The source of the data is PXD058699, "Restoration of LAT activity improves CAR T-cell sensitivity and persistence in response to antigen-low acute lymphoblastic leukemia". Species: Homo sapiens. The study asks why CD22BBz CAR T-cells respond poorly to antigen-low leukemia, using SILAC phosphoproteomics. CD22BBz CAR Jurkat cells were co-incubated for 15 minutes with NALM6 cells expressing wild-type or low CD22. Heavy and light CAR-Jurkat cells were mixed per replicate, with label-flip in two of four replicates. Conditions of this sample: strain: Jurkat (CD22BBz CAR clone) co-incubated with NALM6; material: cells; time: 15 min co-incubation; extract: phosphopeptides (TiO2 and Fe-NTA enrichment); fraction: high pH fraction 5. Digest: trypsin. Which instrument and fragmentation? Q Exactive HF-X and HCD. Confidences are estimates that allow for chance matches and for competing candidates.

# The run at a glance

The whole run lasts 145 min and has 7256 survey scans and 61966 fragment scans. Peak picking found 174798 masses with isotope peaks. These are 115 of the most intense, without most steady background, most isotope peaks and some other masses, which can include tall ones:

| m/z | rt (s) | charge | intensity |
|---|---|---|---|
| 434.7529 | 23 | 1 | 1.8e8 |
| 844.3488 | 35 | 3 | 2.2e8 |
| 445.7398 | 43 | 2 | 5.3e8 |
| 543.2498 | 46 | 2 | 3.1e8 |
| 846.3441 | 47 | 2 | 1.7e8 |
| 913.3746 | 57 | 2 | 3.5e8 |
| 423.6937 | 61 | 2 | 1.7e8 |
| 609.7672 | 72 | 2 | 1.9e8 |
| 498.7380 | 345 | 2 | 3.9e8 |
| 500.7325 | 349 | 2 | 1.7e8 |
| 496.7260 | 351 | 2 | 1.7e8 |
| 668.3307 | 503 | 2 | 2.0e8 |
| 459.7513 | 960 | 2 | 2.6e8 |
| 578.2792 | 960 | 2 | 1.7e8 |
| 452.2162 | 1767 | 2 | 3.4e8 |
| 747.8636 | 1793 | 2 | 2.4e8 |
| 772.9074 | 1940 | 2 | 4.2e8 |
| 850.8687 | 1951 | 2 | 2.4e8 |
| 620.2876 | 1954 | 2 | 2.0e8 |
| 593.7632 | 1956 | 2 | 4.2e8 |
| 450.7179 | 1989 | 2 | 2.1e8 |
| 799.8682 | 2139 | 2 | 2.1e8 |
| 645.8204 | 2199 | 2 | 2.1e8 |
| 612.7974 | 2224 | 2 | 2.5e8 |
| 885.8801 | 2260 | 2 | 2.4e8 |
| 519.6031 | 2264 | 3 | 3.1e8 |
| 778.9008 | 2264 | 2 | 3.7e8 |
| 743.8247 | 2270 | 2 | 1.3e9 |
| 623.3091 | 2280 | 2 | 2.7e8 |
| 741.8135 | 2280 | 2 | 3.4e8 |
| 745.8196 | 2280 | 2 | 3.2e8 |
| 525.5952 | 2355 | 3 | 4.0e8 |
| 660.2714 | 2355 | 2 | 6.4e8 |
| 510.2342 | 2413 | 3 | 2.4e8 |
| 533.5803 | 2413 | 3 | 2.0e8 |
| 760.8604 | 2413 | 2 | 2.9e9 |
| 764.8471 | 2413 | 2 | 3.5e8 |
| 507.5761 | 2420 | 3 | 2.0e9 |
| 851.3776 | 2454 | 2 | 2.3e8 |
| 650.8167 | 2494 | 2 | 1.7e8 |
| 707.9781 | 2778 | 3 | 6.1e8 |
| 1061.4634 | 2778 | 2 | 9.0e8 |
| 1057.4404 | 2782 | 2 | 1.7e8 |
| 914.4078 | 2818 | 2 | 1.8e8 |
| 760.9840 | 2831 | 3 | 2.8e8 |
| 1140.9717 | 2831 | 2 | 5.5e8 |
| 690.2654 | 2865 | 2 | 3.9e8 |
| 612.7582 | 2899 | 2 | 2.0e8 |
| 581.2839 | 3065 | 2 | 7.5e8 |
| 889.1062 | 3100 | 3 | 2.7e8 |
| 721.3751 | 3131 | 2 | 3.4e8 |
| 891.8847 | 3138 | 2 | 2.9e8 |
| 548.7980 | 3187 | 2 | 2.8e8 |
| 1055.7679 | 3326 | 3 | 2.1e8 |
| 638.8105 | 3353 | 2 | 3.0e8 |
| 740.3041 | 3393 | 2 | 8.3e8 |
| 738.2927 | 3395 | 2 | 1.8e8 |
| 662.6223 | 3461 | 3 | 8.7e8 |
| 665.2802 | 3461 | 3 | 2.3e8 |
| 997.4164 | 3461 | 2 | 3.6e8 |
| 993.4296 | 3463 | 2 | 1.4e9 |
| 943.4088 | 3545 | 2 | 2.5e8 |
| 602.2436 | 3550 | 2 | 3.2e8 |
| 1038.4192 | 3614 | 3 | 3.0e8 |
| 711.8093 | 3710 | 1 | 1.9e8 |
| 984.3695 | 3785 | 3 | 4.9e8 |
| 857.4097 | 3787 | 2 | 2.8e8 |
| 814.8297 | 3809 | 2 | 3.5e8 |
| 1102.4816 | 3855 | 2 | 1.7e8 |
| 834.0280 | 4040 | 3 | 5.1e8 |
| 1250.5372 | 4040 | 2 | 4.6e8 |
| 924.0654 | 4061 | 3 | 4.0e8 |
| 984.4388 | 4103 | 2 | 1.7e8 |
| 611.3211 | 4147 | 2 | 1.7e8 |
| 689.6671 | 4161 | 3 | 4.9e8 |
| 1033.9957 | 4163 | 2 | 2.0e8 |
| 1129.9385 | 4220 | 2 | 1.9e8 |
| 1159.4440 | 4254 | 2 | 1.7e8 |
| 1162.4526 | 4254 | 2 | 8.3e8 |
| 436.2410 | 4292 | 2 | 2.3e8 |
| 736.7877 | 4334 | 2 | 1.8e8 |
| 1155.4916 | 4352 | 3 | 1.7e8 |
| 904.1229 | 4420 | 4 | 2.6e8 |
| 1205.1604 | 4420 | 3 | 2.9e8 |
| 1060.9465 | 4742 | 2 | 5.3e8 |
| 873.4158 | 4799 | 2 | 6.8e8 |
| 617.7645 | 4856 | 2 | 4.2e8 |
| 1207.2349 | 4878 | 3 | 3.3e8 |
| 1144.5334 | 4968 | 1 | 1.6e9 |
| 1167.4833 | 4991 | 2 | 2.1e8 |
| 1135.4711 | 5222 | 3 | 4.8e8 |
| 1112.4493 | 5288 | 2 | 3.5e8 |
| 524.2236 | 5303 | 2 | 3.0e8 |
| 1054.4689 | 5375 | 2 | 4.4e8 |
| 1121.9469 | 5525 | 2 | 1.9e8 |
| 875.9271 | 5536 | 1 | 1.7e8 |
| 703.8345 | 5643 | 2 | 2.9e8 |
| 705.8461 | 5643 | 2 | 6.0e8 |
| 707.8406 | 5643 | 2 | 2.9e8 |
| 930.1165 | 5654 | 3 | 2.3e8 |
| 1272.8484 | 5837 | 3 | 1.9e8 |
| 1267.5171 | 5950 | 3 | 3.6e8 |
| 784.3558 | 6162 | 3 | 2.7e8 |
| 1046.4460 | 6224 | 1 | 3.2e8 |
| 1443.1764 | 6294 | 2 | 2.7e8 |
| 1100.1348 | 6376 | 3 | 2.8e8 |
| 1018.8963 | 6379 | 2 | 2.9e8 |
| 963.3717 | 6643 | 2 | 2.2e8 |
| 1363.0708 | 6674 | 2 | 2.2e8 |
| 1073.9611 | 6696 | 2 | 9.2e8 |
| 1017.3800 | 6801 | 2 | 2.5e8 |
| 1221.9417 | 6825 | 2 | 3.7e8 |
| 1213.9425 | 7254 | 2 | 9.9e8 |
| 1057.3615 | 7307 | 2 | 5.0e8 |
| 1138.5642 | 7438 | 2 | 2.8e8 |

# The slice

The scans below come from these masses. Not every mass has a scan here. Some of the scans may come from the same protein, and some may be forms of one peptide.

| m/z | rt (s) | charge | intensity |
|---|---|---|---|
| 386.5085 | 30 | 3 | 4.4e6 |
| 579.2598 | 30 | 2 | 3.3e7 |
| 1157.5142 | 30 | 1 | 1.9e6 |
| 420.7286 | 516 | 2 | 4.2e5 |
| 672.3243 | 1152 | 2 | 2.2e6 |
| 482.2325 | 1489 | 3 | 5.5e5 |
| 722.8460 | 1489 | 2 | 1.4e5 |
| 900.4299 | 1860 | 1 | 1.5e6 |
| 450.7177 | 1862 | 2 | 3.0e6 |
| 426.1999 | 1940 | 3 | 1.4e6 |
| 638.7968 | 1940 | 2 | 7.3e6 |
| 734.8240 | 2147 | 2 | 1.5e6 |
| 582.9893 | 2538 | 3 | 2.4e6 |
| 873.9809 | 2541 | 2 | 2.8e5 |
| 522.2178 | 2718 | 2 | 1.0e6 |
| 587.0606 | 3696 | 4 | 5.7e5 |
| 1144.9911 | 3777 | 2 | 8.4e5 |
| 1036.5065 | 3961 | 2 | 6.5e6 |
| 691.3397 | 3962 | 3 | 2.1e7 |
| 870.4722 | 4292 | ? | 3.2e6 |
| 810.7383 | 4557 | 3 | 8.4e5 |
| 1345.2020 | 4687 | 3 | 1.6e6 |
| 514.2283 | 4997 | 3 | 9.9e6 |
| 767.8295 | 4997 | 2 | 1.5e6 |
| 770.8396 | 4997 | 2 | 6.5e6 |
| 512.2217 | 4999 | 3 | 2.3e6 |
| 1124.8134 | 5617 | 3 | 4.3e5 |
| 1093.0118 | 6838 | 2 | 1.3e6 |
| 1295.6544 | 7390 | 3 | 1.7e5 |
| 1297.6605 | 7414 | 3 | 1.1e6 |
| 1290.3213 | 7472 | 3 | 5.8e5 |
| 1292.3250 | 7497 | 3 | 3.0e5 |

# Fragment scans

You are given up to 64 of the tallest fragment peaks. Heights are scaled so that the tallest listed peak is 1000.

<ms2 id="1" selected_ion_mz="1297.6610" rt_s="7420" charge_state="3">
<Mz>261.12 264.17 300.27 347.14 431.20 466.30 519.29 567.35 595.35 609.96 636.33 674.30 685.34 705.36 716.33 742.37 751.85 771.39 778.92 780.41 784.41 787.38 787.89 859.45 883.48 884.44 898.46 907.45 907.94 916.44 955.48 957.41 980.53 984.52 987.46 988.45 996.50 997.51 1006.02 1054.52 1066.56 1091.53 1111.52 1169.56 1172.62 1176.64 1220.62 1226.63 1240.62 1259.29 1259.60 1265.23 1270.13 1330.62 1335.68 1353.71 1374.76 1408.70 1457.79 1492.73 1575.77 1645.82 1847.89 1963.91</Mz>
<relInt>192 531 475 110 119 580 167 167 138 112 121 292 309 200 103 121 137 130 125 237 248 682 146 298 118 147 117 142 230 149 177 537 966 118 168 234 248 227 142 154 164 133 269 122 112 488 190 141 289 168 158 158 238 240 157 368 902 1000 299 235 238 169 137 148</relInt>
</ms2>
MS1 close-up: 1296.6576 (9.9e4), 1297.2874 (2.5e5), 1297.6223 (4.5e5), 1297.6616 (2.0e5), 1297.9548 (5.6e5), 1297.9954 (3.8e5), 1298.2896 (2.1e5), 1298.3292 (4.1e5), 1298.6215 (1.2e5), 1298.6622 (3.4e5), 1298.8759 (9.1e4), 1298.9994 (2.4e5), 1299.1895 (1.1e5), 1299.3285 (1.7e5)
Proposed peptide: AM[Oxidation]QAAGQIPATALLPTMTPDGLAVT[Phospho]PTPVPVVGSQMTR[Label:13C(6)]
Chance of being right: 0.90
Source protein: Splicing factor U2AF 65 kDa subunit (U2AF2, P26368)
Annotated peaks:
mz,ion
264.17,y2-H2O
347.14,b3
431.20,internal PTMT
567.35,internal PATALL
674.30,b7
685.34,y6
778.92,y15-H3PO4^2
784.41,y7
787.38,b8
883.48,y8
884.44,b9
955.48,b10
980.53,y9
997.51,y19-NH3^2
1006.02,y19^2
1054.52,y20^2
1176.64,y11
1220.62,y24-H3PO4^2
1240.62,b13
1353.71,b14
1374.76,y13
1457.79,y14-H3PO4

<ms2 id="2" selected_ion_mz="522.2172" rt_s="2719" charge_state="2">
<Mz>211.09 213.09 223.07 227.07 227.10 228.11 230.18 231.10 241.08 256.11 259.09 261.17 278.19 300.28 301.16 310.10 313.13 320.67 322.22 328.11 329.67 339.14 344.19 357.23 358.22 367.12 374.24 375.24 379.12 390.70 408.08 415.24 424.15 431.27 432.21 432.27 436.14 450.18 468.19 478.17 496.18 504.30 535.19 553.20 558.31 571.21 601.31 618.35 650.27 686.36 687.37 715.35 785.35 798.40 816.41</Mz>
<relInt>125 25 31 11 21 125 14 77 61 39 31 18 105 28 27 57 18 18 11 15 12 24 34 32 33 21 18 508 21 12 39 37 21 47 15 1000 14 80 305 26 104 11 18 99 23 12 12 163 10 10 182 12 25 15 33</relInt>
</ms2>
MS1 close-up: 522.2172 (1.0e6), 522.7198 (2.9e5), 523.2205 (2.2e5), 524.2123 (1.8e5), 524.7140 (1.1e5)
Proposed peptide: EES[Phospho]WGPPR[Label:13C(6)]
Chance of being right: 0.99
Source protein: Eukaryotic translation initiation factor 3 subunit A (EIF3A, Q14152)
Annotated peaks:
mz,ion
231.10,a2
241.08,b2-H2O
259.09,b2
261.17,y2-NH3
278.19,y2
301.16,y5-NH3^2
328.11,b3-H3PO4
344.19,y6-H3PO4^2
357.23,y3-H2O
358.22,y3-NH3
375.24,y3
408.08,b3-H2O
415.24,y4-NH3
432.27,y4
571.21,b5-H3PO4
618.35,y5
687.37,y6-H3PO4
785.35,y6
816.41,y7-H3PO4

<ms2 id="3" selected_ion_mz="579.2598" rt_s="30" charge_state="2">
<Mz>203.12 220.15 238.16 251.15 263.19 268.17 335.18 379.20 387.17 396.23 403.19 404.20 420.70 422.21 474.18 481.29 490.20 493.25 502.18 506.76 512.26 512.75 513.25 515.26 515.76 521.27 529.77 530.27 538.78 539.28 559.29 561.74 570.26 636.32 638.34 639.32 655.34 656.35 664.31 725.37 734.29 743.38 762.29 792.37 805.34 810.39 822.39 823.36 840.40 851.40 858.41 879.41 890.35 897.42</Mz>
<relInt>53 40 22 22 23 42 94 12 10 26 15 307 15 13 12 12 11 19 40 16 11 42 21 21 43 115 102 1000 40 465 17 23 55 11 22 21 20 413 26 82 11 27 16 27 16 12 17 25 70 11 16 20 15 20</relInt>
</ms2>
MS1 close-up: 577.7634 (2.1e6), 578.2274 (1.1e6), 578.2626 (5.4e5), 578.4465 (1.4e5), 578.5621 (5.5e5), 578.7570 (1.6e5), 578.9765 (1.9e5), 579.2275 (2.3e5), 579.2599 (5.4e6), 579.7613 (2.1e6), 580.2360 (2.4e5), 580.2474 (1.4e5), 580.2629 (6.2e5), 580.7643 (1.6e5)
Proposed peptide: GR[Label:13C(6)]DS[Phospho]PYQSR[Label:13C(6)]
Chance of being right: 0.99
Source protein: Serine/arginine-rich splicing factor 9 (SRSF9, Q13242)
Annotated peaks:
mz,ion
203.12,b2-NH3
220.15,b2
251.15,y2-NH3
268.17,y2
335.18,b3
379.20,y3-NH3
396.23,y3
404.20,b4-H3PO4
420.70,y7-H3PO4^2
474.18,a4
502.18,b4
530.27,prec-H3PO4^2
559.29,y4
570.26,prec-H2O^2
638.34,y5-H2O
639.32,y5-NH3
656.35,y5
664.31,b6-H3PO4
725.37,y6-H3PO4
734.29,a6
762.29,b6
792.37,b7-H3PO4
805.34,y6-H2O
840.40,y7-H3PO4
879.41,b8-H3PO4
890.35,b7

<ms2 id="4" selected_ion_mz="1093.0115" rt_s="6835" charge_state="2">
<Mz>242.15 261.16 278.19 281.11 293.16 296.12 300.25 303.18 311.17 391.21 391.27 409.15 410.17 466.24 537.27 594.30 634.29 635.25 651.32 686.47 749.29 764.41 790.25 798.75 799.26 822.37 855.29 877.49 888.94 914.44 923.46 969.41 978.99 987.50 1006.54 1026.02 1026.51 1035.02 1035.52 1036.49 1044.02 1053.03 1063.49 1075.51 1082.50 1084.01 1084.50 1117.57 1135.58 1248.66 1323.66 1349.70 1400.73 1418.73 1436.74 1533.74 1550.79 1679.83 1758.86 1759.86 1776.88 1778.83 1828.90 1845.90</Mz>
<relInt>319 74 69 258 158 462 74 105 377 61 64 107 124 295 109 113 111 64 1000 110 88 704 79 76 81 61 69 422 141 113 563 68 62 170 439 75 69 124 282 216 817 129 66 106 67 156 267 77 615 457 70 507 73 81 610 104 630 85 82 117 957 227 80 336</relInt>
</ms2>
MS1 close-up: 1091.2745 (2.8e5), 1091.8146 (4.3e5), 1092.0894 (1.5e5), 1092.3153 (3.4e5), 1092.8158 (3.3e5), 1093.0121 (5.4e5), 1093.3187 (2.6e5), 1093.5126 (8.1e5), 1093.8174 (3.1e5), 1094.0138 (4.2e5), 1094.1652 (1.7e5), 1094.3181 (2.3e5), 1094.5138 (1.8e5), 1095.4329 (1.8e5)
Proposed peptide: [Acetyl]-AKS[Phospho]PENSTLEEILGQYQR
Chance of being right: 0.99
Source protein: Serologically defined colon cancer antigen 8 (SDCCAG8, Q86SQ7)
Annotated peaks:
mz,ion
242.15,b2
303.18,y2
311.17,b3-H3PO4
409.15,b3
466.24,y3
537.27,b5-H3PO4
594.30,y4
635.25,b5
651.32,y5
749.29,b6
764.41,y6
877.49,y7
888.94,y15^2
923.46,y16-H3PO4^2
987.50,y17-H3PO4^2
1006.54,y8
1036.49,y17^2
1044.02,prec-H3PO4^2
1084.01,prec-H2O^2
1084.50,prec-NH3^2
1117.57,y9-H2O
1135.58,y9
1248.66,y10
1349.70,y11
1418.73,y12-H2O
1436.74,y12
1550.79,y13
1679.83,y14
1758.86,y15-H2O
1759.86,y15-NH3
1776.88,y15
1845.90,y16-H3PO4

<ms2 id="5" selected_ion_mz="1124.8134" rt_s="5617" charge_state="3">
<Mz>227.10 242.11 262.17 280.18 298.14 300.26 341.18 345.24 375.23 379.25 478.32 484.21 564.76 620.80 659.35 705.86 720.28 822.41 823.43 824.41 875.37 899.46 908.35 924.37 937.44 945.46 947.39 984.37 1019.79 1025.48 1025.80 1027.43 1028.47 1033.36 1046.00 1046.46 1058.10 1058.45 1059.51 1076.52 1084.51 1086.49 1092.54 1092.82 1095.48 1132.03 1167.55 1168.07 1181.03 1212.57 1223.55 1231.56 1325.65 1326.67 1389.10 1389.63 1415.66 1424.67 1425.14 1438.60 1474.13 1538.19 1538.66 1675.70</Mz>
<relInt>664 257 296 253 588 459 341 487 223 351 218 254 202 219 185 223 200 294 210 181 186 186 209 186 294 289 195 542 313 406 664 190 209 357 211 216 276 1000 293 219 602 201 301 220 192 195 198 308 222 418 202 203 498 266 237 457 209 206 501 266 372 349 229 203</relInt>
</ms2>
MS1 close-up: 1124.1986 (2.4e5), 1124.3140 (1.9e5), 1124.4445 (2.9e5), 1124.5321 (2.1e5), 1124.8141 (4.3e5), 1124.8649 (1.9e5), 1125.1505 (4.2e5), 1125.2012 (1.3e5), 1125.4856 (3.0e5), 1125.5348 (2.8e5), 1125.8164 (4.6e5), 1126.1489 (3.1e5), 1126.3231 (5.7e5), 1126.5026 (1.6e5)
Proposed peptide: AEPEAGEEQAGDDRDS[Phospho]GGPVLQFDYEAVANR
Chance of being right: 0.90
Source protein: Ribosomal RNA processing protein 1 homolog A (RRP1, P56182)
Annotated peaks:
mz,ion
298.14,b3
484.21,internal PEAGE
659.35,y6
822.41,y7
937.44,y8
1028.47,y18-H2O^2
1046.00,y19-H3PO4^2
1084.51,y9
1132.03,y21-H3PO4^2
1167.55,y22-H3PO4^2
1212.57,y10
1231.56,y23-H3PO4^2
1325.65,y11

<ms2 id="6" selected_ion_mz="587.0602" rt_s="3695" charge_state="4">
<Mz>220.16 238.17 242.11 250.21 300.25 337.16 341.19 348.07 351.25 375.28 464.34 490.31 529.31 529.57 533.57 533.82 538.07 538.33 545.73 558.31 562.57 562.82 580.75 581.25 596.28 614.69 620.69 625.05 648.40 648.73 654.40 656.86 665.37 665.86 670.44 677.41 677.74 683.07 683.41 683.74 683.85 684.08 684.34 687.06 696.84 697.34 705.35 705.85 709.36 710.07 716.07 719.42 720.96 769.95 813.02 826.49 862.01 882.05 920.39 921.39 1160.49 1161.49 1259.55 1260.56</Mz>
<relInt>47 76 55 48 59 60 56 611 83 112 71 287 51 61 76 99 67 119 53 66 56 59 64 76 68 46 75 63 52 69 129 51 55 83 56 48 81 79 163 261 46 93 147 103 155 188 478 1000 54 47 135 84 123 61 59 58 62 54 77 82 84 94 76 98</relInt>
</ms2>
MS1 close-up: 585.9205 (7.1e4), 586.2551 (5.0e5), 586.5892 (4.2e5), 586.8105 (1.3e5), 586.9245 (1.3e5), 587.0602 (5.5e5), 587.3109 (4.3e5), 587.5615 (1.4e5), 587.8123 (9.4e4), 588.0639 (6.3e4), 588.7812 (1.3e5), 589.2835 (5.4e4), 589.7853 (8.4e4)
Proposed peptide: TSAQHALTS[Phospho]VSR[Label:13C(6)]GSS[Phospho]LK[Label:2H(4)]ILSK[Label:2H(4)]
Chance of being right: 0.15
Also possible: TSAQHALTS[Phospho]VS[Phospho]R[Label:13C(6)]GSSLK[Label:2H(4)]ILSK[Label:2H(4)] (0.15); TSAQHALTSVS[Phospho]R[Label:13C(6)]GSS[Phospho]LK[Label:2H(4)]ILSK[Label:2H(4)] (0.15); TSAQHALTS[Phospho]VSR[Label:13C(6)]GS[Phospho]SLK[Label:2H(4)]ILSK[Label:2H(4)] (0.10)
Source protein: C-X-C chemokine receptor type 4 (CXCR4, P61073), if the peptide is right
Annotated peaks for the leading candidate:
mz,ion
220.16,y2-H2O
238.17,y2
242.11,b3-H2O
351.25,y3
464.34,y4
562.57,prec-H3PO4^4
562.82,prec-H3PO4^4+i
596.28,b6
709.36,b7
719.42,y13-H3PO4^2
769.95,y14-H3PO4^2
826.49,y15-H3PO4^2
862.01,y16-H3PO4^2

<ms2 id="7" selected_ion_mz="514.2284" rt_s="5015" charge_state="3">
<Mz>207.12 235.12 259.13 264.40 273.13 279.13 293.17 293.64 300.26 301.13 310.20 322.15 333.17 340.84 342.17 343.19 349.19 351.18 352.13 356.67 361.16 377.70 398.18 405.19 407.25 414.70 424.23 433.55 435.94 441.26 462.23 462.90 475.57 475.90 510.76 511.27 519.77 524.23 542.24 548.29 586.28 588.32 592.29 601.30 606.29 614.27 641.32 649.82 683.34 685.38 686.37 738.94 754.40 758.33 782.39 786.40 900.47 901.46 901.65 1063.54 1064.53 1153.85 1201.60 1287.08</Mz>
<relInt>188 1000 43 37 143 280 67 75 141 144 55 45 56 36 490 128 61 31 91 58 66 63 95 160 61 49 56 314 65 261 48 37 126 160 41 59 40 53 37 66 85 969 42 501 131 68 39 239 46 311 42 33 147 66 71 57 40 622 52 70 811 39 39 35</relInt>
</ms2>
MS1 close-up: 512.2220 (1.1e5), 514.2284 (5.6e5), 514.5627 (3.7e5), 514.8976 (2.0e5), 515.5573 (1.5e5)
Proposed peptide: GSPHYFS[Phospho]PFR[Label:13C(6)]PY
Chance of being right: 0.99
Source protein: Serine/arginine-rich splicing factor 9 (SRSF9, Q13242)
Annotated peaks:
mz,ion
207.12,internal PH-CO
235.12,internal PH
273.13,internal HY-CO
279.13,y2
301.13,internal HY
310.20,internal FR[Label:13C(6)]
322.15,internal SPH
343.19,y5^2
361.16,b4-H2O
377.70,y6-H3PO4^2
398.18,internal PHY
407.25,internal PFR[Label:13C(6)]
424.23,y3-NH3
441.26,y3
524.23,b5-H2O
542.24,b5
588.32,y4
601.30,y9-H3PO4^2
649.82,y10-H3PO4^2
685.38,y5
754.40,y6-H3PO4
758.33,b7-H3PO4
901.46,y7-H3PO4
1064.53,y8-H3PO4
1201.60,y9-H3PO4

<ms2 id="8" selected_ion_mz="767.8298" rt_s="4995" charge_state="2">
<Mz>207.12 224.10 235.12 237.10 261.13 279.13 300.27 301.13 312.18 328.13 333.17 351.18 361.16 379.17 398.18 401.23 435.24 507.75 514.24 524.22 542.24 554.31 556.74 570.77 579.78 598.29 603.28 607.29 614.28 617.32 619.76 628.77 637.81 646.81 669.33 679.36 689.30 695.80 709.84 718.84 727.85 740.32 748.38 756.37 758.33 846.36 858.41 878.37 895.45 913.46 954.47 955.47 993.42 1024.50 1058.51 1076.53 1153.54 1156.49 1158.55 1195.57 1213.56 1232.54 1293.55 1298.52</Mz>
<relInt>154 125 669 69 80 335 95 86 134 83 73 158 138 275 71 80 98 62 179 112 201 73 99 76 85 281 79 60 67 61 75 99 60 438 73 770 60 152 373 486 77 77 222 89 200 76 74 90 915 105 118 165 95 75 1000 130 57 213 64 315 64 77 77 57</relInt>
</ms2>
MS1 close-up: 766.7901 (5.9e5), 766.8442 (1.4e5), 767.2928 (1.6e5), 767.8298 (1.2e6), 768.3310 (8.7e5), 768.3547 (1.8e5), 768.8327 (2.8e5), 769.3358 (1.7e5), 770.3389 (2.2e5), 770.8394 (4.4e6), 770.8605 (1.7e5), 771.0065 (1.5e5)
Relative to scan 7, this peptide measures about 6.02 Da lighter. Recurring here: that scan's b5 and y2. Shifted by that mass: scan 7's y3 to 435.24, y5 to 679.36.
Proposed peptide: GSPHYFS[Phospho]PFRPY
Chance of being right: 0.99
Source protein: Serine/arginine-rich splicing factor 9 (SRSF9, Q13242)
Annotated peaks:
mz,ion
207.12,internal PH-CO
224.10,b3-H2O
235.12,internal PH
279.13,y2
301.13,internal HY
351.18,a4
361.16,b4-H2O
379.17,b4
398.18,internal PHY
401.23,internal PFR
435.24,y3
514.24,a5
524.22,b5-H2O
542.24,b5
579.78,b10-H3PO4^2
598.29,y9-H3PO4^2
619.76,b10-H2O^2
628.77,b10^2
646.81,y10-H3PO4^2
679.36,y5
689.30,b6
695.80,y10^2
718.84,prec-H3PO4^2
748.38,y6-H3PO4
758.33,b7-H3PO4
846.36,y6
895.45,y7-H3PO4
993.42,y7
1058.51,y8-H3PO4
1156.49,y8
1158.55,b10-H3PO4
1195.57,y9-H3PO4
1293.55,y9

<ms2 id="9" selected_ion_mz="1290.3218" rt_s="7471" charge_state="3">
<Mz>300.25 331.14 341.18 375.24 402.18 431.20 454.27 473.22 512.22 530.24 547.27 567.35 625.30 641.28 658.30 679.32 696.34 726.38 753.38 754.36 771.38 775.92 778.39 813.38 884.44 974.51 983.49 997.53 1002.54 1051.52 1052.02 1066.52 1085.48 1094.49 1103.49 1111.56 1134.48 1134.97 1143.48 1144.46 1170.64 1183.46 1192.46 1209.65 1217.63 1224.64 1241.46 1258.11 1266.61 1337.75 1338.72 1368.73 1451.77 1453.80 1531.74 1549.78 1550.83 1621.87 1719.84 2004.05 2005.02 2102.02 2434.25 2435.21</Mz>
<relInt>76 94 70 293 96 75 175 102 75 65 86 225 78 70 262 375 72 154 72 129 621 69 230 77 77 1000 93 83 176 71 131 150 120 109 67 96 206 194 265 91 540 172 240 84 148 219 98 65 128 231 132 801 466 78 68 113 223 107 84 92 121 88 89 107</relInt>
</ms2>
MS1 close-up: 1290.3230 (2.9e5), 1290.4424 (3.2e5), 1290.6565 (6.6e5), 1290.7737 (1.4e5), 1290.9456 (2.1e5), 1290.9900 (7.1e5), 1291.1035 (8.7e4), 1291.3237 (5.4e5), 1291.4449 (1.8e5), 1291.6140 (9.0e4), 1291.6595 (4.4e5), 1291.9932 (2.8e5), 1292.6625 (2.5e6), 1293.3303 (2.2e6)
Proposed peptide: AMQAAGQIPATALLPTMTPDGLAVT[Phospho]PTPVPVVGSQMTR
Chance of being right: 0.99
Source protein: Splicing factor U2AF 65 kDa subunit (U2AF2, P26368)
Annotated peaks:
mz,ion
331.14,b3
341.18,internal PATA
402.18,b4
431.20,internal PTMT
473.22,b5
530.24,b6
567.35,internal PATALL
641.28,b7-NH3
658.30,b7
679.32,y6
726.38,y14-H3PO4^2
753.38,b8-H2O
754.36,b8-NH3
771.38,b8
775.92,y15-H3PO4^2
778.39,y7
974.51,y9
1002.54,y20-H3PO4^2
1051.52,y20^2
1052.02,y20^2+i
1111.56,b12
1170.64,y11
1217.63,y24-H3PO4^2
1224.64,b13
1258.11,y24-NH3^2
1266.61,y24^2
1337.75,b14
1368.73,y13
1451.77,y14-H3PO4
1531.74,y14-H2O
1549.78,y30^2
1550.83,y15-H3PO4
1621.87,y16-H3PO4
1719.84,y16
2004.05,y20-H3PO4
2005.02,y19
2102.02,y20
2434.25,y24-H3PO4
2435.21,y23

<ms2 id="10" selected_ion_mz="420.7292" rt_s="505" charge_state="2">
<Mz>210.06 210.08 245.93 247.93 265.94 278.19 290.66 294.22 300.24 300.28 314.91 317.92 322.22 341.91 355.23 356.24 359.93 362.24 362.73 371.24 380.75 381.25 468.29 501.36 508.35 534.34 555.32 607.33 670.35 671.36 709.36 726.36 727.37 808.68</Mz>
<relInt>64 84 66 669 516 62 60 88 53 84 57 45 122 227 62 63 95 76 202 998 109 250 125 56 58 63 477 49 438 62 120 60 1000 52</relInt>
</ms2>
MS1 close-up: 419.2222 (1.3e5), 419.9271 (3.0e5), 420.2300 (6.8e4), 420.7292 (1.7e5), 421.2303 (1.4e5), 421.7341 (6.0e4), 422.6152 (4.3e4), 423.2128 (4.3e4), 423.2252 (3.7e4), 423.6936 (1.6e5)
Proposed peptide: LGDSSLSR[Label:13C(6)]
Chance of being right: 0.99
Source protein: Eukaryotic translation initiation factor 3 subunit A (EIF3A, Q14152)
Annotated peaks:
mz,ion
468.29,y4
555.32,y5
670.35,y6
709.36,y7-H2O
727.37,y7

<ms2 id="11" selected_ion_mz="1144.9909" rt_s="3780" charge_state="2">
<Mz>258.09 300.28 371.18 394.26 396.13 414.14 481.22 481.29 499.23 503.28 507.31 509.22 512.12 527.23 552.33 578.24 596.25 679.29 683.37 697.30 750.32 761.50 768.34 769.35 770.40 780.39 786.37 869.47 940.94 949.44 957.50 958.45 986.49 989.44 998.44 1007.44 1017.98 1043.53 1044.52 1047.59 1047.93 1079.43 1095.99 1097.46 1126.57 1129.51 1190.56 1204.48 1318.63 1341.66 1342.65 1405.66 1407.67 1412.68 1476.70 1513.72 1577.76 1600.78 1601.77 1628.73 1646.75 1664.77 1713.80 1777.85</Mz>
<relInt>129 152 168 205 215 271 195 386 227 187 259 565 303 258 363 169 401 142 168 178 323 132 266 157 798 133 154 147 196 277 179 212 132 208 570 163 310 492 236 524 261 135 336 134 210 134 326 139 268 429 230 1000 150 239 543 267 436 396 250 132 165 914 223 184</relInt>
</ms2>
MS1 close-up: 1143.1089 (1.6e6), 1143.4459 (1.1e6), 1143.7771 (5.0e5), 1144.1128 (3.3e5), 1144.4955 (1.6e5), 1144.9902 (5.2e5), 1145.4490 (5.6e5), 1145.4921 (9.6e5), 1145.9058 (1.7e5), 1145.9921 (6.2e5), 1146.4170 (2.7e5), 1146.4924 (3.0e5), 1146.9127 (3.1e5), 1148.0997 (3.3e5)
Proposed peptide: SS[Phospho]PC[Carbamidomethyl]LSTASQM[Oxidation]SSVSMASGSVK[Label:2H(4)]
Chance of being right: 0.90
Also possible: S[Phospho]SPC[Carbamidomethyl]LSTASQM[Oxidation]SSVSMASGSVK[Label:2H(4)] (0.10)
Source protein: Calmodulin-regulated spectrin-associated protein 1 (CAMSAP1, Q5T5Y3)
Annotated peaks for the leading candidate:
mz,ion
258.09,internal PC[Carbamidomethyl]
371.18,internal PC[Carbamidomethyl]L
394.26,y4
414.14,b4-H3PO4
481.29,y5
512.12,b4
527.23,b5-H3PO4
552.33,y6
683.37,y7
770.40,y8
869.47,y9
1017.98,y20^2
1043.53,y11
1095.99,prec-H3PO4^2
1126.57,y12-CH4SO
1190.56,y12
1318.63,y13
1341.66,y14-CH4SO
1405.66,y14
1476.70,y15
1577.76,y16
1600.78,y17-CH4SO
1646.75,y17-H2O
1664.77,y17
1777.85,y18

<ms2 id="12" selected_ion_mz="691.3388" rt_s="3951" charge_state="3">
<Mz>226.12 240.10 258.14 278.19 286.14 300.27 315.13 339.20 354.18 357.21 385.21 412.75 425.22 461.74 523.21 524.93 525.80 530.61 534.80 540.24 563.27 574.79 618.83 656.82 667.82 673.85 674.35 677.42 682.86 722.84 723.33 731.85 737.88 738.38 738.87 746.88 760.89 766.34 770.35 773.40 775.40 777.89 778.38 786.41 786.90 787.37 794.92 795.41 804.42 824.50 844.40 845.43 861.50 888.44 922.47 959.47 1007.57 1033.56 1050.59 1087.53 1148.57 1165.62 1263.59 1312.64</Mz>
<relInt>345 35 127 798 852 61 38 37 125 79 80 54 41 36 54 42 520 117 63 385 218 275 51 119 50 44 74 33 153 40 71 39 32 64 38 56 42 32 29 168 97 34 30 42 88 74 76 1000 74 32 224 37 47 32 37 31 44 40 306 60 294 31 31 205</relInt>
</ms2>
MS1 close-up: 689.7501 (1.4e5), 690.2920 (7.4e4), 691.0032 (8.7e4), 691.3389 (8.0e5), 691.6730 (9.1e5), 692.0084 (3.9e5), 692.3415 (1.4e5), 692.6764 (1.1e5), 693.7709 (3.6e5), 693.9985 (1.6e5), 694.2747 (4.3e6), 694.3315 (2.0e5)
Proposed peptide: ADVVPQQADPEFPR[Label:13C(6)]AS[Phospho]PR[Label:13C(6)]
Chance of being right: 0.99
Source protein: Calmodulin-regulated spectrin-associated protein 1 (CAMSAP1, Q5T5Y3)
Annotated peaks:
mz,ion
226.12,internal PQ
258.14,a3
278.19,y2
286.14,b3
315.13,internal QAD
354.18,internal PQQ
357.21,a4
385.21,b4
412.75,y7-H3PO4^2
461.74,y7^2
525.80,y9-H3PO4^2
540.24,internal PQQAD
574.79,y9^2
618.83,y11-H3PO4^2
667.82,y11^2
677.42,y6-H3PO4
682.86,y12-H3PO4^2
722.84,y12-H2O^2
723.33,y12-NH3^2
731.85,y12^2
738.38,b7
775.40,y6
787.37,y13-NH3^2
795.41,y14-H3PO4^2
824.50,y7-H3PO4
844.40,y14^2
922.47,y7
1050.59,y9-H3PO4
1148.57,y9
1165.62,y10-H3PO4
1263.59,y10

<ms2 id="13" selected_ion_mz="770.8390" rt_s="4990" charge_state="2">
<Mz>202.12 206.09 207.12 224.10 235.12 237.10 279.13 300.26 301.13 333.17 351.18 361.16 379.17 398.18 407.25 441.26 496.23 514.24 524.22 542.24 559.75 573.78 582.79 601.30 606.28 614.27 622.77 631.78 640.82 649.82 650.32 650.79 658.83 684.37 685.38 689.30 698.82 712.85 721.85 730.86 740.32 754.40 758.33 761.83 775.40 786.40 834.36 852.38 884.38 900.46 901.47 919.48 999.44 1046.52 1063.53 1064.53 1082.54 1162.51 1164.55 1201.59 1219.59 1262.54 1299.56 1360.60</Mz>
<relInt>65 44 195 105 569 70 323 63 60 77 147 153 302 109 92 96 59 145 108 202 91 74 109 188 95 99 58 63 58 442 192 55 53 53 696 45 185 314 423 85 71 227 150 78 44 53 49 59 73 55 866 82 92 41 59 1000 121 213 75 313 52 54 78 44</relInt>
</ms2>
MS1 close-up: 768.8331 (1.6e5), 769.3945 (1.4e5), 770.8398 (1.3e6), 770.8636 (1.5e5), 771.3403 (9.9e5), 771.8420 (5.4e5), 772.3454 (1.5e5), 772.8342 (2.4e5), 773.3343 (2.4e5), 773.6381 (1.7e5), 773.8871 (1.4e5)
The same neutral mass as scan 7, in a different charge state and at about the same time. The peaks in common include that scan's b5, y2, y3 and y5.
Proposed peptide: GSPHYFS[Phospho]PFR[Label:13C(6)]PY
Chance of being right: 0.99
Source protein: Serine/arginine-rich splicing factor 9 (SRSF9, Q13242)
Annotated peaks:
mz,ion
207.12,internal PH-CO
224.10,b3-H2O
235.12,internal PH
279.13,y2
301.13,internal HY
351.18,a4
361.16,b4-H2O
379.17,b4
398.18,internal PHY
407.25,internal PFR[Label:13C(6)]
441.26,y3
514.24,a5
524.22,b5-H2O
542.24,b5
582.79,b10-H3PO4^2
601.30,y9-H3PO4^2
622.77,b10-H2O^2
631.78,b10^2
649.82,y10-H3PO4^2
685.38,y5
689.30,b6
698.82,y10^2
721.85,prec-H3PO4^2
754.40,y6-H3PO4
758.33,b7-H3PO4
761.83,prec-H2O^2
834.36,y6-H2O
852.38,y6
901.47,y7-H3PO4
999.44,y7
1064.53,y8-H3PO4
1162.51,y8
1164.55,b10-H3PO4
1201.59,y9-H3PO4
1262.54,b10
1299.56,y9

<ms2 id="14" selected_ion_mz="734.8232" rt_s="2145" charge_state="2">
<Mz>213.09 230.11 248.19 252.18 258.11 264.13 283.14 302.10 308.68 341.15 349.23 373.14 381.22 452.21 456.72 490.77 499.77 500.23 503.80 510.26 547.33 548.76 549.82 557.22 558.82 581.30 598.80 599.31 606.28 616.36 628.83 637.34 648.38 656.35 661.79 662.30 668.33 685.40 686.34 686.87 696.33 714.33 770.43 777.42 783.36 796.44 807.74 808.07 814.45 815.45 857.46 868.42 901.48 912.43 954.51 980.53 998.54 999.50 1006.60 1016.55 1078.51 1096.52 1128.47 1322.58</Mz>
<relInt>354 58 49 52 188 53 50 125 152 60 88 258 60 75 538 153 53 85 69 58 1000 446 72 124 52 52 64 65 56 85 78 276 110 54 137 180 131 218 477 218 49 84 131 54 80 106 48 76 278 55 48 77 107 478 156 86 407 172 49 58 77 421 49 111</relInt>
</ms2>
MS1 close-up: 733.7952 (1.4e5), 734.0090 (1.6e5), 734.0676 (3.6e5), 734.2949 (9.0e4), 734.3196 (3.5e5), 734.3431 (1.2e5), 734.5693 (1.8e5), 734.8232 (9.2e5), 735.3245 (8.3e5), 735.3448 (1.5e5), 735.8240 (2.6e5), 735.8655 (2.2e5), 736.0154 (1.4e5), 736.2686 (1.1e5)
Proposed peptide: ADADPSPTS[Phospho]PPTAR[Label:13C(6)]
Chance of being right: 0.98
Source protein: Uridine-cytidine kinase-like 1 (UCKL1, Q9NWZ5)
Annotated peaks:
mz,ion
213.09,internal DP
230.11,a3
252.18,y2
258.11,b3
302.10,internal DAD
373.14,b4
456.72,y8^2
499.77,y10-H3PO4^2
500.23,y9^2
547.33,y5
548.76,y10^2
557.22,b6
606.28,y11^2
616.36,y6-H3PO4
714.33,y6
814.45,y8-H3PO4
901.48,y9-H3PO4
912.43,y8
998.54,y10-H3PO4
1078.51,y10-H2O
1096.52,y10

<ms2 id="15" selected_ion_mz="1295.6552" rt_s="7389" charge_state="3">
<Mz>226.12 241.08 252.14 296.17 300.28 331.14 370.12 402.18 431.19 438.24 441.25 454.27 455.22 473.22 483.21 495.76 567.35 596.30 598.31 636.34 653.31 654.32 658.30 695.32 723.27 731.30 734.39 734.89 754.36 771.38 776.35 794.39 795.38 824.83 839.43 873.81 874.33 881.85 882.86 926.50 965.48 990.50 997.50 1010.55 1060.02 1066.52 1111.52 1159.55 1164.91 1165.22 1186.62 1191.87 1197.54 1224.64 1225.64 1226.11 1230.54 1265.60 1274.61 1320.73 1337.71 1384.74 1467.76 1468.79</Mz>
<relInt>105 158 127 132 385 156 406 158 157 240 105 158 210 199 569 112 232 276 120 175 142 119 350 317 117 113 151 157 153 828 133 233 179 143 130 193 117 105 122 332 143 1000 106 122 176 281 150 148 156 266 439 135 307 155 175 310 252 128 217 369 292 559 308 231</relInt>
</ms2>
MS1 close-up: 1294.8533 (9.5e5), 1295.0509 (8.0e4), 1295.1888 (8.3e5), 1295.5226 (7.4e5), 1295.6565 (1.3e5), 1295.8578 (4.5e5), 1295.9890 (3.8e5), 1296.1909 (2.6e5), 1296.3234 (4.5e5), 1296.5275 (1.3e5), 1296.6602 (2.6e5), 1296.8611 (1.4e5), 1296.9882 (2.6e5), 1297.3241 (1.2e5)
Relative to scan 9, this peptide measures about 16.00 Da heavier. Recurring here: that scan's b3, b4, b5, b7, b8 and b13. Shifted by that mass: that scan's y6 to 695.32, y7 to 794.39, y9 to 990.50, y11 to 1186.62, y13 to 1384.74.
Proposed peptide: AMQAAGQIPATALLPTMTPDGLAVT[Phospho]PTPVPVVGSQM[Oxidation]TR
Chance of being right: 0.90
Source protein: Splicing factor U2AF 65 kDa subunit (U2AF2, P26368)
Annotated peaks:
mz,ion
331.14,b3
402.18,b4
431.19,internal PTMT
454.27,internal PATAL
455.22,b5-H2O
473.22,b5
495.76,y9^2
567.35,internal PATALL
658.30,b7
695.32,y6
734.39,y14-H3PO4^2
734.89,y14-H3PO4^2+i
754.36,b8-NH3
771.38,b8
794.39,y7
926.50,y9-CH4SO
990.50,y9
1186.62,y11
1224.64,b13
1225.64,y24-H3PO4^2
1265.60,y24-H2O^2
1274.61,y24^2
1320.73,y13-CH4SO
1337.71,b14
1384.74,y13
1467.76,y14-H3PO4

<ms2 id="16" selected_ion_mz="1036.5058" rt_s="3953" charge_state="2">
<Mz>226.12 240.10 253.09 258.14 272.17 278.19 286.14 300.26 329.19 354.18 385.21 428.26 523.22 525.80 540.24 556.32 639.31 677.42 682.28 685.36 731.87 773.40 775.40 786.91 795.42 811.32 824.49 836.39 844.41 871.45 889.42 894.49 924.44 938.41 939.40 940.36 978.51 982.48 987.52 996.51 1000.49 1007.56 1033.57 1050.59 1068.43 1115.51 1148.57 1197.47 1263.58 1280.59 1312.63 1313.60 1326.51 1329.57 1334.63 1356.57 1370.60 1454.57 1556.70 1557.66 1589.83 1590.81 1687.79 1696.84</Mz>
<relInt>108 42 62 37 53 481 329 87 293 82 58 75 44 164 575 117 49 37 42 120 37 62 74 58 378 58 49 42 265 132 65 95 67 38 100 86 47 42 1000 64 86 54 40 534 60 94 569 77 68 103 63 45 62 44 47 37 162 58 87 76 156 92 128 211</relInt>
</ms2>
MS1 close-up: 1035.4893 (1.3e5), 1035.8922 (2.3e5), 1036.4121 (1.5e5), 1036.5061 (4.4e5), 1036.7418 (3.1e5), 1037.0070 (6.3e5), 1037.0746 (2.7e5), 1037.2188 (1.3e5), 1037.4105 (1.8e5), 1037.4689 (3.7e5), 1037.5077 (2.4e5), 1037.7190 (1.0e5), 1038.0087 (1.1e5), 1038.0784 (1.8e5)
Same neutral mass as scan 12, in a different charge state and at about the same time. Shared peaks include scan 12's b3, b4, y2, y6, y9, y10 and y14^2.
Proposed peptide: ADVVPQQADPEFPR[Label:13C(6)]AS[Phospho]PR[Label:13C(6)]
Chance of being right: 0.99
Source protein: Calmodulin-regulated spectrin-associated protein 1 (CAMSAP1, Q5T5Y3)
Annotated peaks:
mz,ion
226.12,internal PQ
258.14,a3
278.19,y2
286.14,b3
354.18,internal PQQ
385.21,b4
525.80,y9-H3PO4^2
540.24,internal PQQAD
677.42,y6-H3PO4
775.40,y6
795.42,y14-H3PO4^2
824.49,y7-H3PO4
844.41,y14^2
894.49,y16-H3PO4^2
924.44,b9
987.52,prec-H3PO4^2
1050.59,y9-H3PO4
1148.57,y9
1263.58,y10
1280.59,b12-NH3
1334.63,y11
1589.83,y14-H3PO4
1687.79,y14
1696.84,b16-H3PO4

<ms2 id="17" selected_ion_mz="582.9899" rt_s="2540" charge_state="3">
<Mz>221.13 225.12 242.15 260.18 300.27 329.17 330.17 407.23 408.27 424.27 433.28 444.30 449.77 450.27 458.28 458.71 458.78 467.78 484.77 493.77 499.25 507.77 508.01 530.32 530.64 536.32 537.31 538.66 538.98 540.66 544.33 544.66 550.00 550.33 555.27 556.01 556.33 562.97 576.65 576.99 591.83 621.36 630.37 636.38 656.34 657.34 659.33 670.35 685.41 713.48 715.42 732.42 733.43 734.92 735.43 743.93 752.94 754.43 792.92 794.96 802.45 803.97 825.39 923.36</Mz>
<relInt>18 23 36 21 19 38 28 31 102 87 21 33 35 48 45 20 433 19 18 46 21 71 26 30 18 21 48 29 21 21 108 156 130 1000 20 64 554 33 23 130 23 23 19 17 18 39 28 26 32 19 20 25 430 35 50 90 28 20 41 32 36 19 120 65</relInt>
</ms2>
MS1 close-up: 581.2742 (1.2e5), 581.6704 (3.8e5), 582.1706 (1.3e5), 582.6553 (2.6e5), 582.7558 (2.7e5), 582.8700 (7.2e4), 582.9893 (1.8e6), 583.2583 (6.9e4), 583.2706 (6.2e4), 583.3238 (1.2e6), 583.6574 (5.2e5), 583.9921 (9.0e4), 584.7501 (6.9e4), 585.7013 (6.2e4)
Proposed peptide: R[Label:13C(6)]PLAPSGR[Label:13C(6)]S[Phospho]PVEGLGR[Label:13C(6)]
Chance of being right: 0.99
Source protein: U5 small nuclear ribonucleoprotein TSSC4 (TSSC4, Q9Y5U2)
Annotated peaks:
mz,ion
221.13,y2-NH3
260.18,b2
408.27,y4
424.27,b8^2
444.30,b4
458.78,b9-H3PO4^2
499.25,b9-NH3^2
507.77,b9^2
537.31,y5
550.33,prec-H3PO4^3
576.99,prec-H2O^3
621.36,b12-H3PO4^2
636.38,y6
670.35,b12^2
685.41,b7
715.42,y7-H2O
733.43,y7
734.92,b15-H3PO4^2
735.43,b15-H3PO4^2+i
743.93,y15-H3PO4^2
792.92,y15^2
802.45,y8-H3PO4

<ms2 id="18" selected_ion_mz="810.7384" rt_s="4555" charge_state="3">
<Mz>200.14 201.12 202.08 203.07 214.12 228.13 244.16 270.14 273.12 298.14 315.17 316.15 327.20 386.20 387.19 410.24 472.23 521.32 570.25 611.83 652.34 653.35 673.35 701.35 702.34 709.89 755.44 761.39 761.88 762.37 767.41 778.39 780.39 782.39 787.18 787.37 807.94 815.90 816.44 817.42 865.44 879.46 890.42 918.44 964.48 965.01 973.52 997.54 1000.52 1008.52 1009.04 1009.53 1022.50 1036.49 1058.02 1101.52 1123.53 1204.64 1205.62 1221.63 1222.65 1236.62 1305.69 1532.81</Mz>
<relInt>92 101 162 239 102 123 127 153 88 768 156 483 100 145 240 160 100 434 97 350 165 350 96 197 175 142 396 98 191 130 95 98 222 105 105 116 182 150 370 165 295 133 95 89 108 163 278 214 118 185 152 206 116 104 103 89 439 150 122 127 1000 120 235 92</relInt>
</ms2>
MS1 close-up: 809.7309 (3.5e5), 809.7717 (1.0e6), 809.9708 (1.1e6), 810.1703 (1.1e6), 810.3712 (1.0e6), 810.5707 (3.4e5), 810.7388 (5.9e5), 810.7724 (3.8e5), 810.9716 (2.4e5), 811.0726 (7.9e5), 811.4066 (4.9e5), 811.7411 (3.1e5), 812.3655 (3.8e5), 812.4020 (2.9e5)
Proposed peptide: DSLASNIVNLT[Phospho]PQNQPHPTATK[Label:2H(4)]
Chance of being right: 0.99
Source protein: Calmodulin-regulated spectrin-associated protein 1 (CAMSAP1, Q5T5Y3)
Annotated peaks:
mz,ion
200.14,internal NI-CO
201.12,internal SL
202.08,internal SN
203.07,b2
214.12,internal VN
228.13,internal NI
270.14,internal PTA
273.12,internal ASN
298.14,b3-H2O
315.17,internal SNI
316.15,b3
327.20,internal NIV
386.20,internal LASN
387.19,b4
521.32,y5
570.25,b6-H2O
611.83,y11^2
653.35,y12-H3PO4^2
701.35,b7
702.34,y12^2
709.89,y13-H3PO4^2
755.44,y7
815.90,y14^2
816.44,y15-H3PO4^2
865.44,y15^2
973.52,y18-H3PO4^2
997.54,y9
1009.04,y19-H3PO4^2
1009.53,b10-H2O
1022.50,y18^2
1058.02,y19^2
1204.64,y11-H2O
1205.62,y11-NH3
1222.65,y11
1305.69,y12-H3PO4
1532.81,y14-H3PO4

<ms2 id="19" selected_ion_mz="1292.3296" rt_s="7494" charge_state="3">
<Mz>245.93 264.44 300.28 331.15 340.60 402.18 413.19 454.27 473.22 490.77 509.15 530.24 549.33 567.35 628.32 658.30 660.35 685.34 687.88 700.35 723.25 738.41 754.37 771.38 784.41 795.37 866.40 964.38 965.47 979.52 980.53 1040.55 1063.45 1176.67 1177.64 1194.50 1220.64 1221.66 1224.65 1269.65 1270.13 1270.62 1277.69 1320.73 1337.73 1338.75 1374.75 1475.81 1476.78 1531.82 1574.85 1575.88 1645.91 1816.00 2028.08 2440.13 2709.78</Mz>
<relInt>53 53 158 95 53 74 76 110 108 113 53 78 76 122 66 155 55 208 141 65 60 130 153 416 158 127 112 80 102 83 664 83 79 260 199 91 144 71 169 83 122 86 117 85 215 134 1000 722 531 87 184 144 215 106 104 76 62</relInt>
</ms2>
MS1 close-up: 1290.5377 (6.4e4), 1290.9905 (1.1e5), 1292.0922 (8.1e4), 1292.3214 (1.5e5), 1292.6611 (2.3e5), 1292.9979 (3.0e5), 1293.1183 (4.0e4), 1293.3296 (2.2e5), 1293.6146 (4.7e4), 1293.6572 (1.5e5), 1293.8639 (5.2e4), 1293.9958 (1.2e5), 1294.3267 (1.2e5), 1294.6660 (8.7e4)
Compared with scan 9, this peptide measures about 6.02 Da heavier. The peaks in common include that scan's b3, b4, b5, b6, b7, b8, b13 and b14. Moved by the same mass: that scan's y6 to 685.34, y7 to 784.41, y9 to 980.53, y11 to 1176.67, y13 to 1374.75.
Proposed peptide: AMQAAGQIPATALLPTMT[Phospho]PDGLAVTPTPVPVVGSQMTR[Label:13C(6)]
Chance of being right: 0.85
Also possible: AMQAAGQIPATALLPT[Phospho]MTPDGLAVTPTPVPVVGSQMTR[Label:13C(6)] (0.15)
Source protein: Splicing factor U2AF 65 kDa subunit (U2AF2, P26368)
Annotated peaks for the leading candidate:
mz,ion
331.15,b3
402.18,b4
454.27,internal PATAL
473.22,b5
490.77,y9^2
530.24,b6
567.35,internal PATALL
628.32,y5
658.30,b7
685.34,y6
687.88,y13^2
723.25,internal PTMT[Phospho]PD
738.41,y14^2
754.37,b8-NH3
771.38,b8
784.41,y7
980.53,y9
1176.67,y11
1220.64,y24-H3PO4^2
1224.65,b13
1277.69,y12
1337.73,b14
1374.75,y13
1475.81,y14
1574.85,y15
1645.91,y16
1816.00,y18
2028.08,y20

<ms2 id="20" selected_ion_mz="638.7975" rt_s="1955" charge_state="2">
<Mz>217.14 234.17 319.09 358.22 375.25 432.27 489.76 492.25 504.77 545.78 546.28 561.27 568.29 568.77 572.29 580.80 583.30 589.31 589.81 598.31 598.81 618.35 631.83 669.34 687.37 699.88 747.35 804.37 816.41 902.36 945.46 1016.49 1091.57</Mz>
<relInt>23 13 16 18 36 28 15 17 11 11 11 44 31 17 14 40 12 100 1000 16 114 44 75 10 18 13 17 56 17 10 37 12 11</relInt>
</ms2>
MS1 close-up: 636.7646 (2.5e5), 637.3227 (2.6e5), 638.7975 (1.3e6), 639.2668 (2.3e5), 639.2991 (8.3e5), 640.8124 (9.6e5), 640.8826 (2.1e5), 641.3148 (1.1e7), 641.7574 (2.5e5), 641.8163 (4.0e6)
Compared with scan 2, this peptide measures about 233.16 Da heavier. The peaks in common include that scan's y3, y4 and y5. Shifted by that mass: scan 2's b2 to 492.25 (b4 here).
Proposed peptide: AR[Label:13C(6)]EES[Phospho]WGPPR[Label:13C(6)]
Chance of being right: 0.99
Source protein: Eukaryotic translation initiation factor 3 subunit A (EIF3A, Q14152)
Annotated peaks:
mz,ion
217.14,b2-NH3
234.17,b2
358.22,y3-NH3
375.25,y3
432.27,y4
492.25,b4
561.27,b5-H3PO4
589.81,prec-H3PO4^2
618.35,y5
687.37,y6-H3PO4
747.35,b6-H3PO4
804.37,b7-H3PO4
816.41,y7-H3PO4
902.36,b7
945.46,y8-H3PO4

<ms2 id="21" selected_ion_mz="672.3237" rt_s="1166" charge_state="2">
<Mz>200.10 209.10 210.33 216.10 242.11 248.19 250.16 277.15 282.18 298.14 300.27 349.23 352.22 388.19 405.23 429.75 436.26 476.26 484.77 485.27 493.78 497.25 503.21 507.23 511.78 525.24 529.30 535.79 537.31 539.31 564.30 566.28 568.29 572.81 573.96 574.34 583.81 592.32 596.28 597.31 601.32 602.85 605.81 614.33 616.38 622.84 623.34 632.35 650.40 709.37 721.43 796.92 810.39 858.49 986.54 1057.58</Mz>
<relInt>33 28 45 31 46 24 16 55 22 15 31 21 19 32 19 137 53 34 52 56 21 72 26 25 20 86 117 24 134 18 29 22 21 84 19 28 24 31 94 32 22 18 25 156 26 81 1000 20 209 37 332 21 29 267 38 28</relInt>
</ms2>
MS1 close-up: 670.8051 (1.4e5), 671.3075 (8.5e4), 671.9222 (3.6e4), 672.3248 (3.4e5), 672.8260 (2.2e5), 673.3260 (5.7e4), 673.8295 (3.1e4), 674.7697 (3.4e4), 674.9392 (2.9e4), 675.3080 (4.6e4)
Proposed peptide: TSAQHALTSVS[Phospho]R[Label:13C(6)]
Chance of being right: 0.90
Also possible: TSAQHALTS[Phospho]VSR[Label:13C(6)] (0.05)
Source protein: C-X-C chemokine receptor type 4 (CXCR4, P61073)
Annotated peaks for the leading candidate:
mz,ion
200.10,internal AQ
209.10,internal HA
242.11,b3-H2O
250.16,y2-H3PO4
349.23,y3-H3PO4
388.19,b4
429.75,y8-H3PO4^2
436.26,y4-H3PO4
493.78,y9-H3PO4^2
497.25,a5
507.23,b5-H2O
525.24,b5
529.30,y10-H3PO4^2
537.31,y5-H3PO4
572.81,y11-H3PO4^2
596.28,b6
623.34,prec-H3PO4^2
650.40,y6-H3PO4
709.37,b7
721.43,y7-H3PO4
858.49,y8-H3PO4
986.54,y9-H3PO4
1057.58,y10-H3PO4

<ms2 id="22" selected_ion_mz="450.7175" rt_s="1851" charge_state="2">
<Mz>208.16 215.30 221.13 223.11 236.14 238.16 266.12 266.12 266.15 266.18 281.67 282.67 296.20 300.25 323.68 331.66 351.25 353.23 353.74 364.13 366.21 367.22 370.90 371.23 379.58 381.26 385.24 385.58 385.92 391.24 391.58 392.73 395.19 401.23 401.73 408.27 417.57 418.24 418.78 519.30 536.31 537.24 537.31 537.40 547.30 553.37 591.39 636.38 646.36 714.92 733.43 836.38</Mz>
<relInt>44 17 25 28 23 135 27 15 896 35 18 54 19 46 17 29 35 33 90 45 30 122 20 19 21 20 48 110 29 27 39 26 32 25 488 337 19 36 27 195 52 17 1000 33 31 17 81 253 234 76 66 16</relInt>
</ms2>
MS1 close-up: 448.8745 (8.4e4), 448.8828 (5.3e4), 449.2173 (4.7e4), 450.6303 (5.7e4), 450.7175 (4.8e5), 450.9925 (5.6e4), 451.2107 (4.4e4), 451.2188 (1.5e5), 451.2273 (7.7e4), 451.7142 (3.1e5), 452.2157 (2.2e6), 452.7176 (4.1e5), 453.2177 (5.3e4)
Relative to scan 17, the neutral mass is about 846.53 Da lighter. The peaks in common include scan 17's y4, y5, y6 and y7.
Proposed peptide: S[Phospho]PVEGLGR[Label:13C(6)]
Chance of being right: 0.99
Source protein: U5 small nuclear ribonucleoprotein TSSC4 (TSSC4, Q9Y5U2)
Annotated peaks:
mz,ion
266.15,b3-H3PO4
351.25,y3
364.13,b3
367.22,y7^2
391.24,y4-NH3
395.19,b4-H3PO4
401.73,prec-H3PO4^2
408.27,y4
519.30,y5-H2O
537.31,y5
636.38,y6
733.43,y7

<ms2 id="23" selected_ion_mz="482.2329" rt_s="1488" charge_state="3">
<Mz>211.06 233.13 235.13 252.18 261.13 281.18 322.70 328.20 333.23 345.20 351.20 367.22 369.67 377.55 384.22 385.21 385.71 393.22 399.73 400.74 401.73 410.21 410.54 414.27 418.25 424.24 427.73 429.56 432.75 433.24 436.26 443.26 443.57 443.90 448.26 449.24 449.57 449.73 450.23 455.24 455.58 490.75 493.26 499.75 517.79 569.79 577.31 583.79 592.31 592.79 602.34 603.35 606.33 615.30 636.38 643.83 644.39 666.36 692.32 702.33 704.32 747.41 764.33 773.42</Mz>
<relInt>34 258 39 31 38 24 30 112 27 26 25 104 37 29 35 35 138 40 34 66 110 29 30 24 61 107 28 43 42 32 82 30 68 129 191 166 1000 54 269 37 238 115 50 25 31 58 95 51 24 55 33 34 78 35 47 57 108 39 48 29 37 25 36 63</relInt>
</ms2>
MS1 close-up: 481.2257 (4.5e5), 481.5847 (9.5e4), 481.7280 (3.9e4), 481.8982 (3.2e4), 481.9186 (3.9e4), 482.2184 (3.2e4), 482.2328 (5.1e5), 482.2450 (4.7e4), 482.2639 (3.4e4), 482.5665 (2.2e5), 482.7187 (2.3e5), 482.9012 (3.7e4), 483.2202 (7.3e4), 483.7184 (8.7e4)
Proposed peptide: R[Label:13C(6)]GLDEDR[Label:13C(6)]GS[Phospho]WR[Label:13C(6)]
Chance of being right: 0.99
Source protein: Eukaryotic translation initiation factor 3 subunit A (EIF3A, Q14152)
Annotated peaks:
mz,ion
328.20,y5-H3PO4^2
333.23,b3
367.22,y2
385.71,y6-H3PO4^2
427.73,b7^2
448.26,b4
449.57,prec-H3PO4^3
450.23,y7-H3PO4^2
490.75,b9-H3PO4^2
493.26,y4-H3PO4
577.31,b5
583.79,b10-H3PO4^2
592.79,y10-H3PO4^2
692.32,b6

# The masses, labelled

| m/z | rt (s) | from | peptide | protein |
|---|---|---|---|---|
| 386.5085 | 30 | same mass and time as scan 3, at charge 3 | GR[Label:13C(6)]DS[Phospho]PYQSR[Label:13C(6)] | SRSF9 |
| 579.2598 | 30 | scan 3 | GR[Label:13C(6)]DS[Phospho]PYQSR[Label:13C(6)] | SRSF9 |
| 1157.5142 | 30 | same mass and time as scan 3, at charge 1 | GR[Label:13C(6)]DS[Phospho]PYQSR[Label:13C(6)] | SRSF9 |
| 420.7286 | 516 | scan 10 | LGDSSLSR[Label:13C(6)] | EIF3A |
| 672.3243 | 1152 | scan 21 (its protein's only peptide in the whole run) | TSAQHALTSVS[Phospho]R[Label:13C(6)] (site uncertain) | CXCR4 (rests on one peptide) |
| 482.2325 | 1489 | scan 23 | R[Label:13C(6)]GLDEDR[Label:13C(6)]GS[Phospho]WR[Label:13C(6)] | EIF3A |
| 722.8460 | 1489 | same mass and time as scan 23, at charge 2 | R[Label:13C(6)]GLDEDR[Label:13C(6)]GS[Phospho]WR[Label:13C(6)] | EIF3A |
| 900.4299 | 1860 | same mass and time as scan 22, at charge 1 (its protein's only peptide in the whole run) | S[Phospho]PVEGLGR[Label:13C(6)] | TSSC4 (rests on one peptide) |
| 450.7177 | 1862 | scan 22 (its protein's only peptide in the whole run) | S[Phospho]PVEGLGR[Label:13C(6)] | TSSC4 (rests on one peptide) |
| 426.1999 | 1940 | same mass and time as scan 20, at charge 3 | AR[Label:13C(6)]EES[Phospho]WGPPR[Label:13C(6)] | EIF3A |
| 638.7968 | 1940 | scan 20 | AR[Label:13C(6)]EES[Phospho]WGPPR[Label:13C(6)] | EIF3A |
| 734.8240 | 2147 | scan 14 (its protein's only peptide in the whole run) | ADADPSPTS[Phospho]PPTAR[Label:13C(6)] | UCKL1 (rests on one peptide) |
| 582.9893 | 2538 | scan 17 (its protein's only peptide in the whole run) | R[Label:13C(6)]PLAPSGR[Label:13C(6)]S[Phospho]PVEGLGR[Label:13C(6)] | TSSC4 (rests on one peptide) |
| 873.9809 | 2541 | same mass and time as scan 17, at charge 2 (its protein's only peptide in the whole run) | R[Label:13C(6)]PLAPSGR[Label:13C(6)]S[Phospho]PVEGLGR[Label:13C(6)] | TSSC4 (rests on one peptide) |
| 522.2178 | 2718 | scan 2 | EES[Phospho]WGPPR[Label:13C(6)] | EIF3A |
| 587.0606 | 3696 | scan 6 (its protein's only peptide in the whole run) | TSAQHALTS[Phospho]VSR[Label:13C(6)]GSS[Phospho]LK[Label:2H(4)]ILSK[Label:2H(4)] (only a guess) | CXCR4, if the peptide is right (rests on one peptide) |
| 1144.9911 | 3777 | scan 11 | SS[Phospho]PC[Carbamidomethyl]LSTASQM[Oxidation]SSVSMASGSVK[Label:2H(4)] (site uncertain) | CAMSAP1 |
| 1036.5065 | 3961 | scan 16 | ADVVPQQADPEFPR[Label:13C(6)]AS[Phospho]PR[Label:13C(6)] | CAMSAP1 |
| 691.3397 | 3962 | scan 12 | ADVVPQQADPEFPR[Label:13C(6)]AS[Phospho]PR[Label:13C(6)] | CAMSAP1 |
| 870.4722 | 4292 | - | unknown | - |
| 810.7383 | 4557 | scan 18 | DSLASNIVNLT[Phospho]PQNQPHPTATK[Label:2H(4)] | CAMSAP1 |
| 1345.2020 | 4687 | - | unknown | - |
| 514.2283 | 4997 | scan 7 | GSPHYFS[Phospho]PFR[Label:13C(6)]PY | SRSF9 |
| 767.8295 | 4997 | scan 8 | GSPHYFS[Phospho]PFRPY | SRSF9 |
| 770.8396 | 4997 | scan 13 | GSPHYFS[Phospho]PFR[Label:13C(6)]PY | SRSF9 |
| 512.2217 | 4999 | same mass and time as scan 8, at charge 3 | GSPHYFS[Phospho]PFRPY | SRSF9 |
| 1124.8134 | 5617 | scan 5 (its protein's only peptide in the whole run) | AEPEAGEEQAGDDRDS[Phospho]GGPVLQFDYEAVANR | RRP1 (rests on one peptide) |
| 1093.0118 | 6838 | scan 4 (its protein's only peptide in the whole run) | [Acetyl]-AKS[Phospho]PENSTLEEILGQYQR | SDCCAG8 (rests on one peptide) |
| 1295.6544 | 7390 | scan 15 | AMQAAGQIPATALLPTMTPDGLAVT[Phospho]PTPVPVVGSQM[Oxidation]TR | U2AF2 |
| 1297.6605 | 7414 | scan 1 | AM[Oxidation]QAAGQIPATALLPTMTPDGLAVT[Phospho]PTPVPVVGSQMTR[Label:13C(6)] | U2AF2 |
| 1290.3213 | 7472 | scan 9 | AMQAAGQIPATALLPTMTPDGLAVT[Phospho]PTPVPVVGSQMTR | U2AF2 |
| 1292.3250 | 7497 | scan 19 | AMQAAGQIPATALLPTMT[Phospho]PDGLAVTPTPVPVVGSQMTR[Label:13C(6)] (site uncertain) | U2AF2 |

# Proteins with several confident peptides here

- Scans 2, 10, 20 and 23: 4 peptides of Eukaryotic translation initiation factor 3 subunit A (EIF3A, Q14152). These scans cover residues 878-885, 1020-1030 and 1184-1193 of its 1382 residues.
- Scans 3, 7, 8 and 13: 2 peptides of Serine/arginine-rich splicing factor 9 (SRSF9, Q13242). These scans cover residues 201-221 of its 221 residues.
- Scans 11, 12, 16 and 18: 3 peptides of Calmodulin-regulated spectrin-associated protein 1 (CAMSAP1, Q5T5Y3). These scans cover residues 502-523, 548-565 and 792-813 of its 1602 residues.
- Scans 17 and 22: 2 peptides of U5 small nuclear ribonucleoprotein TSSC4 (TSSC4, Q9Y5U2). These scans cover residues 124-139 of its 329 residues.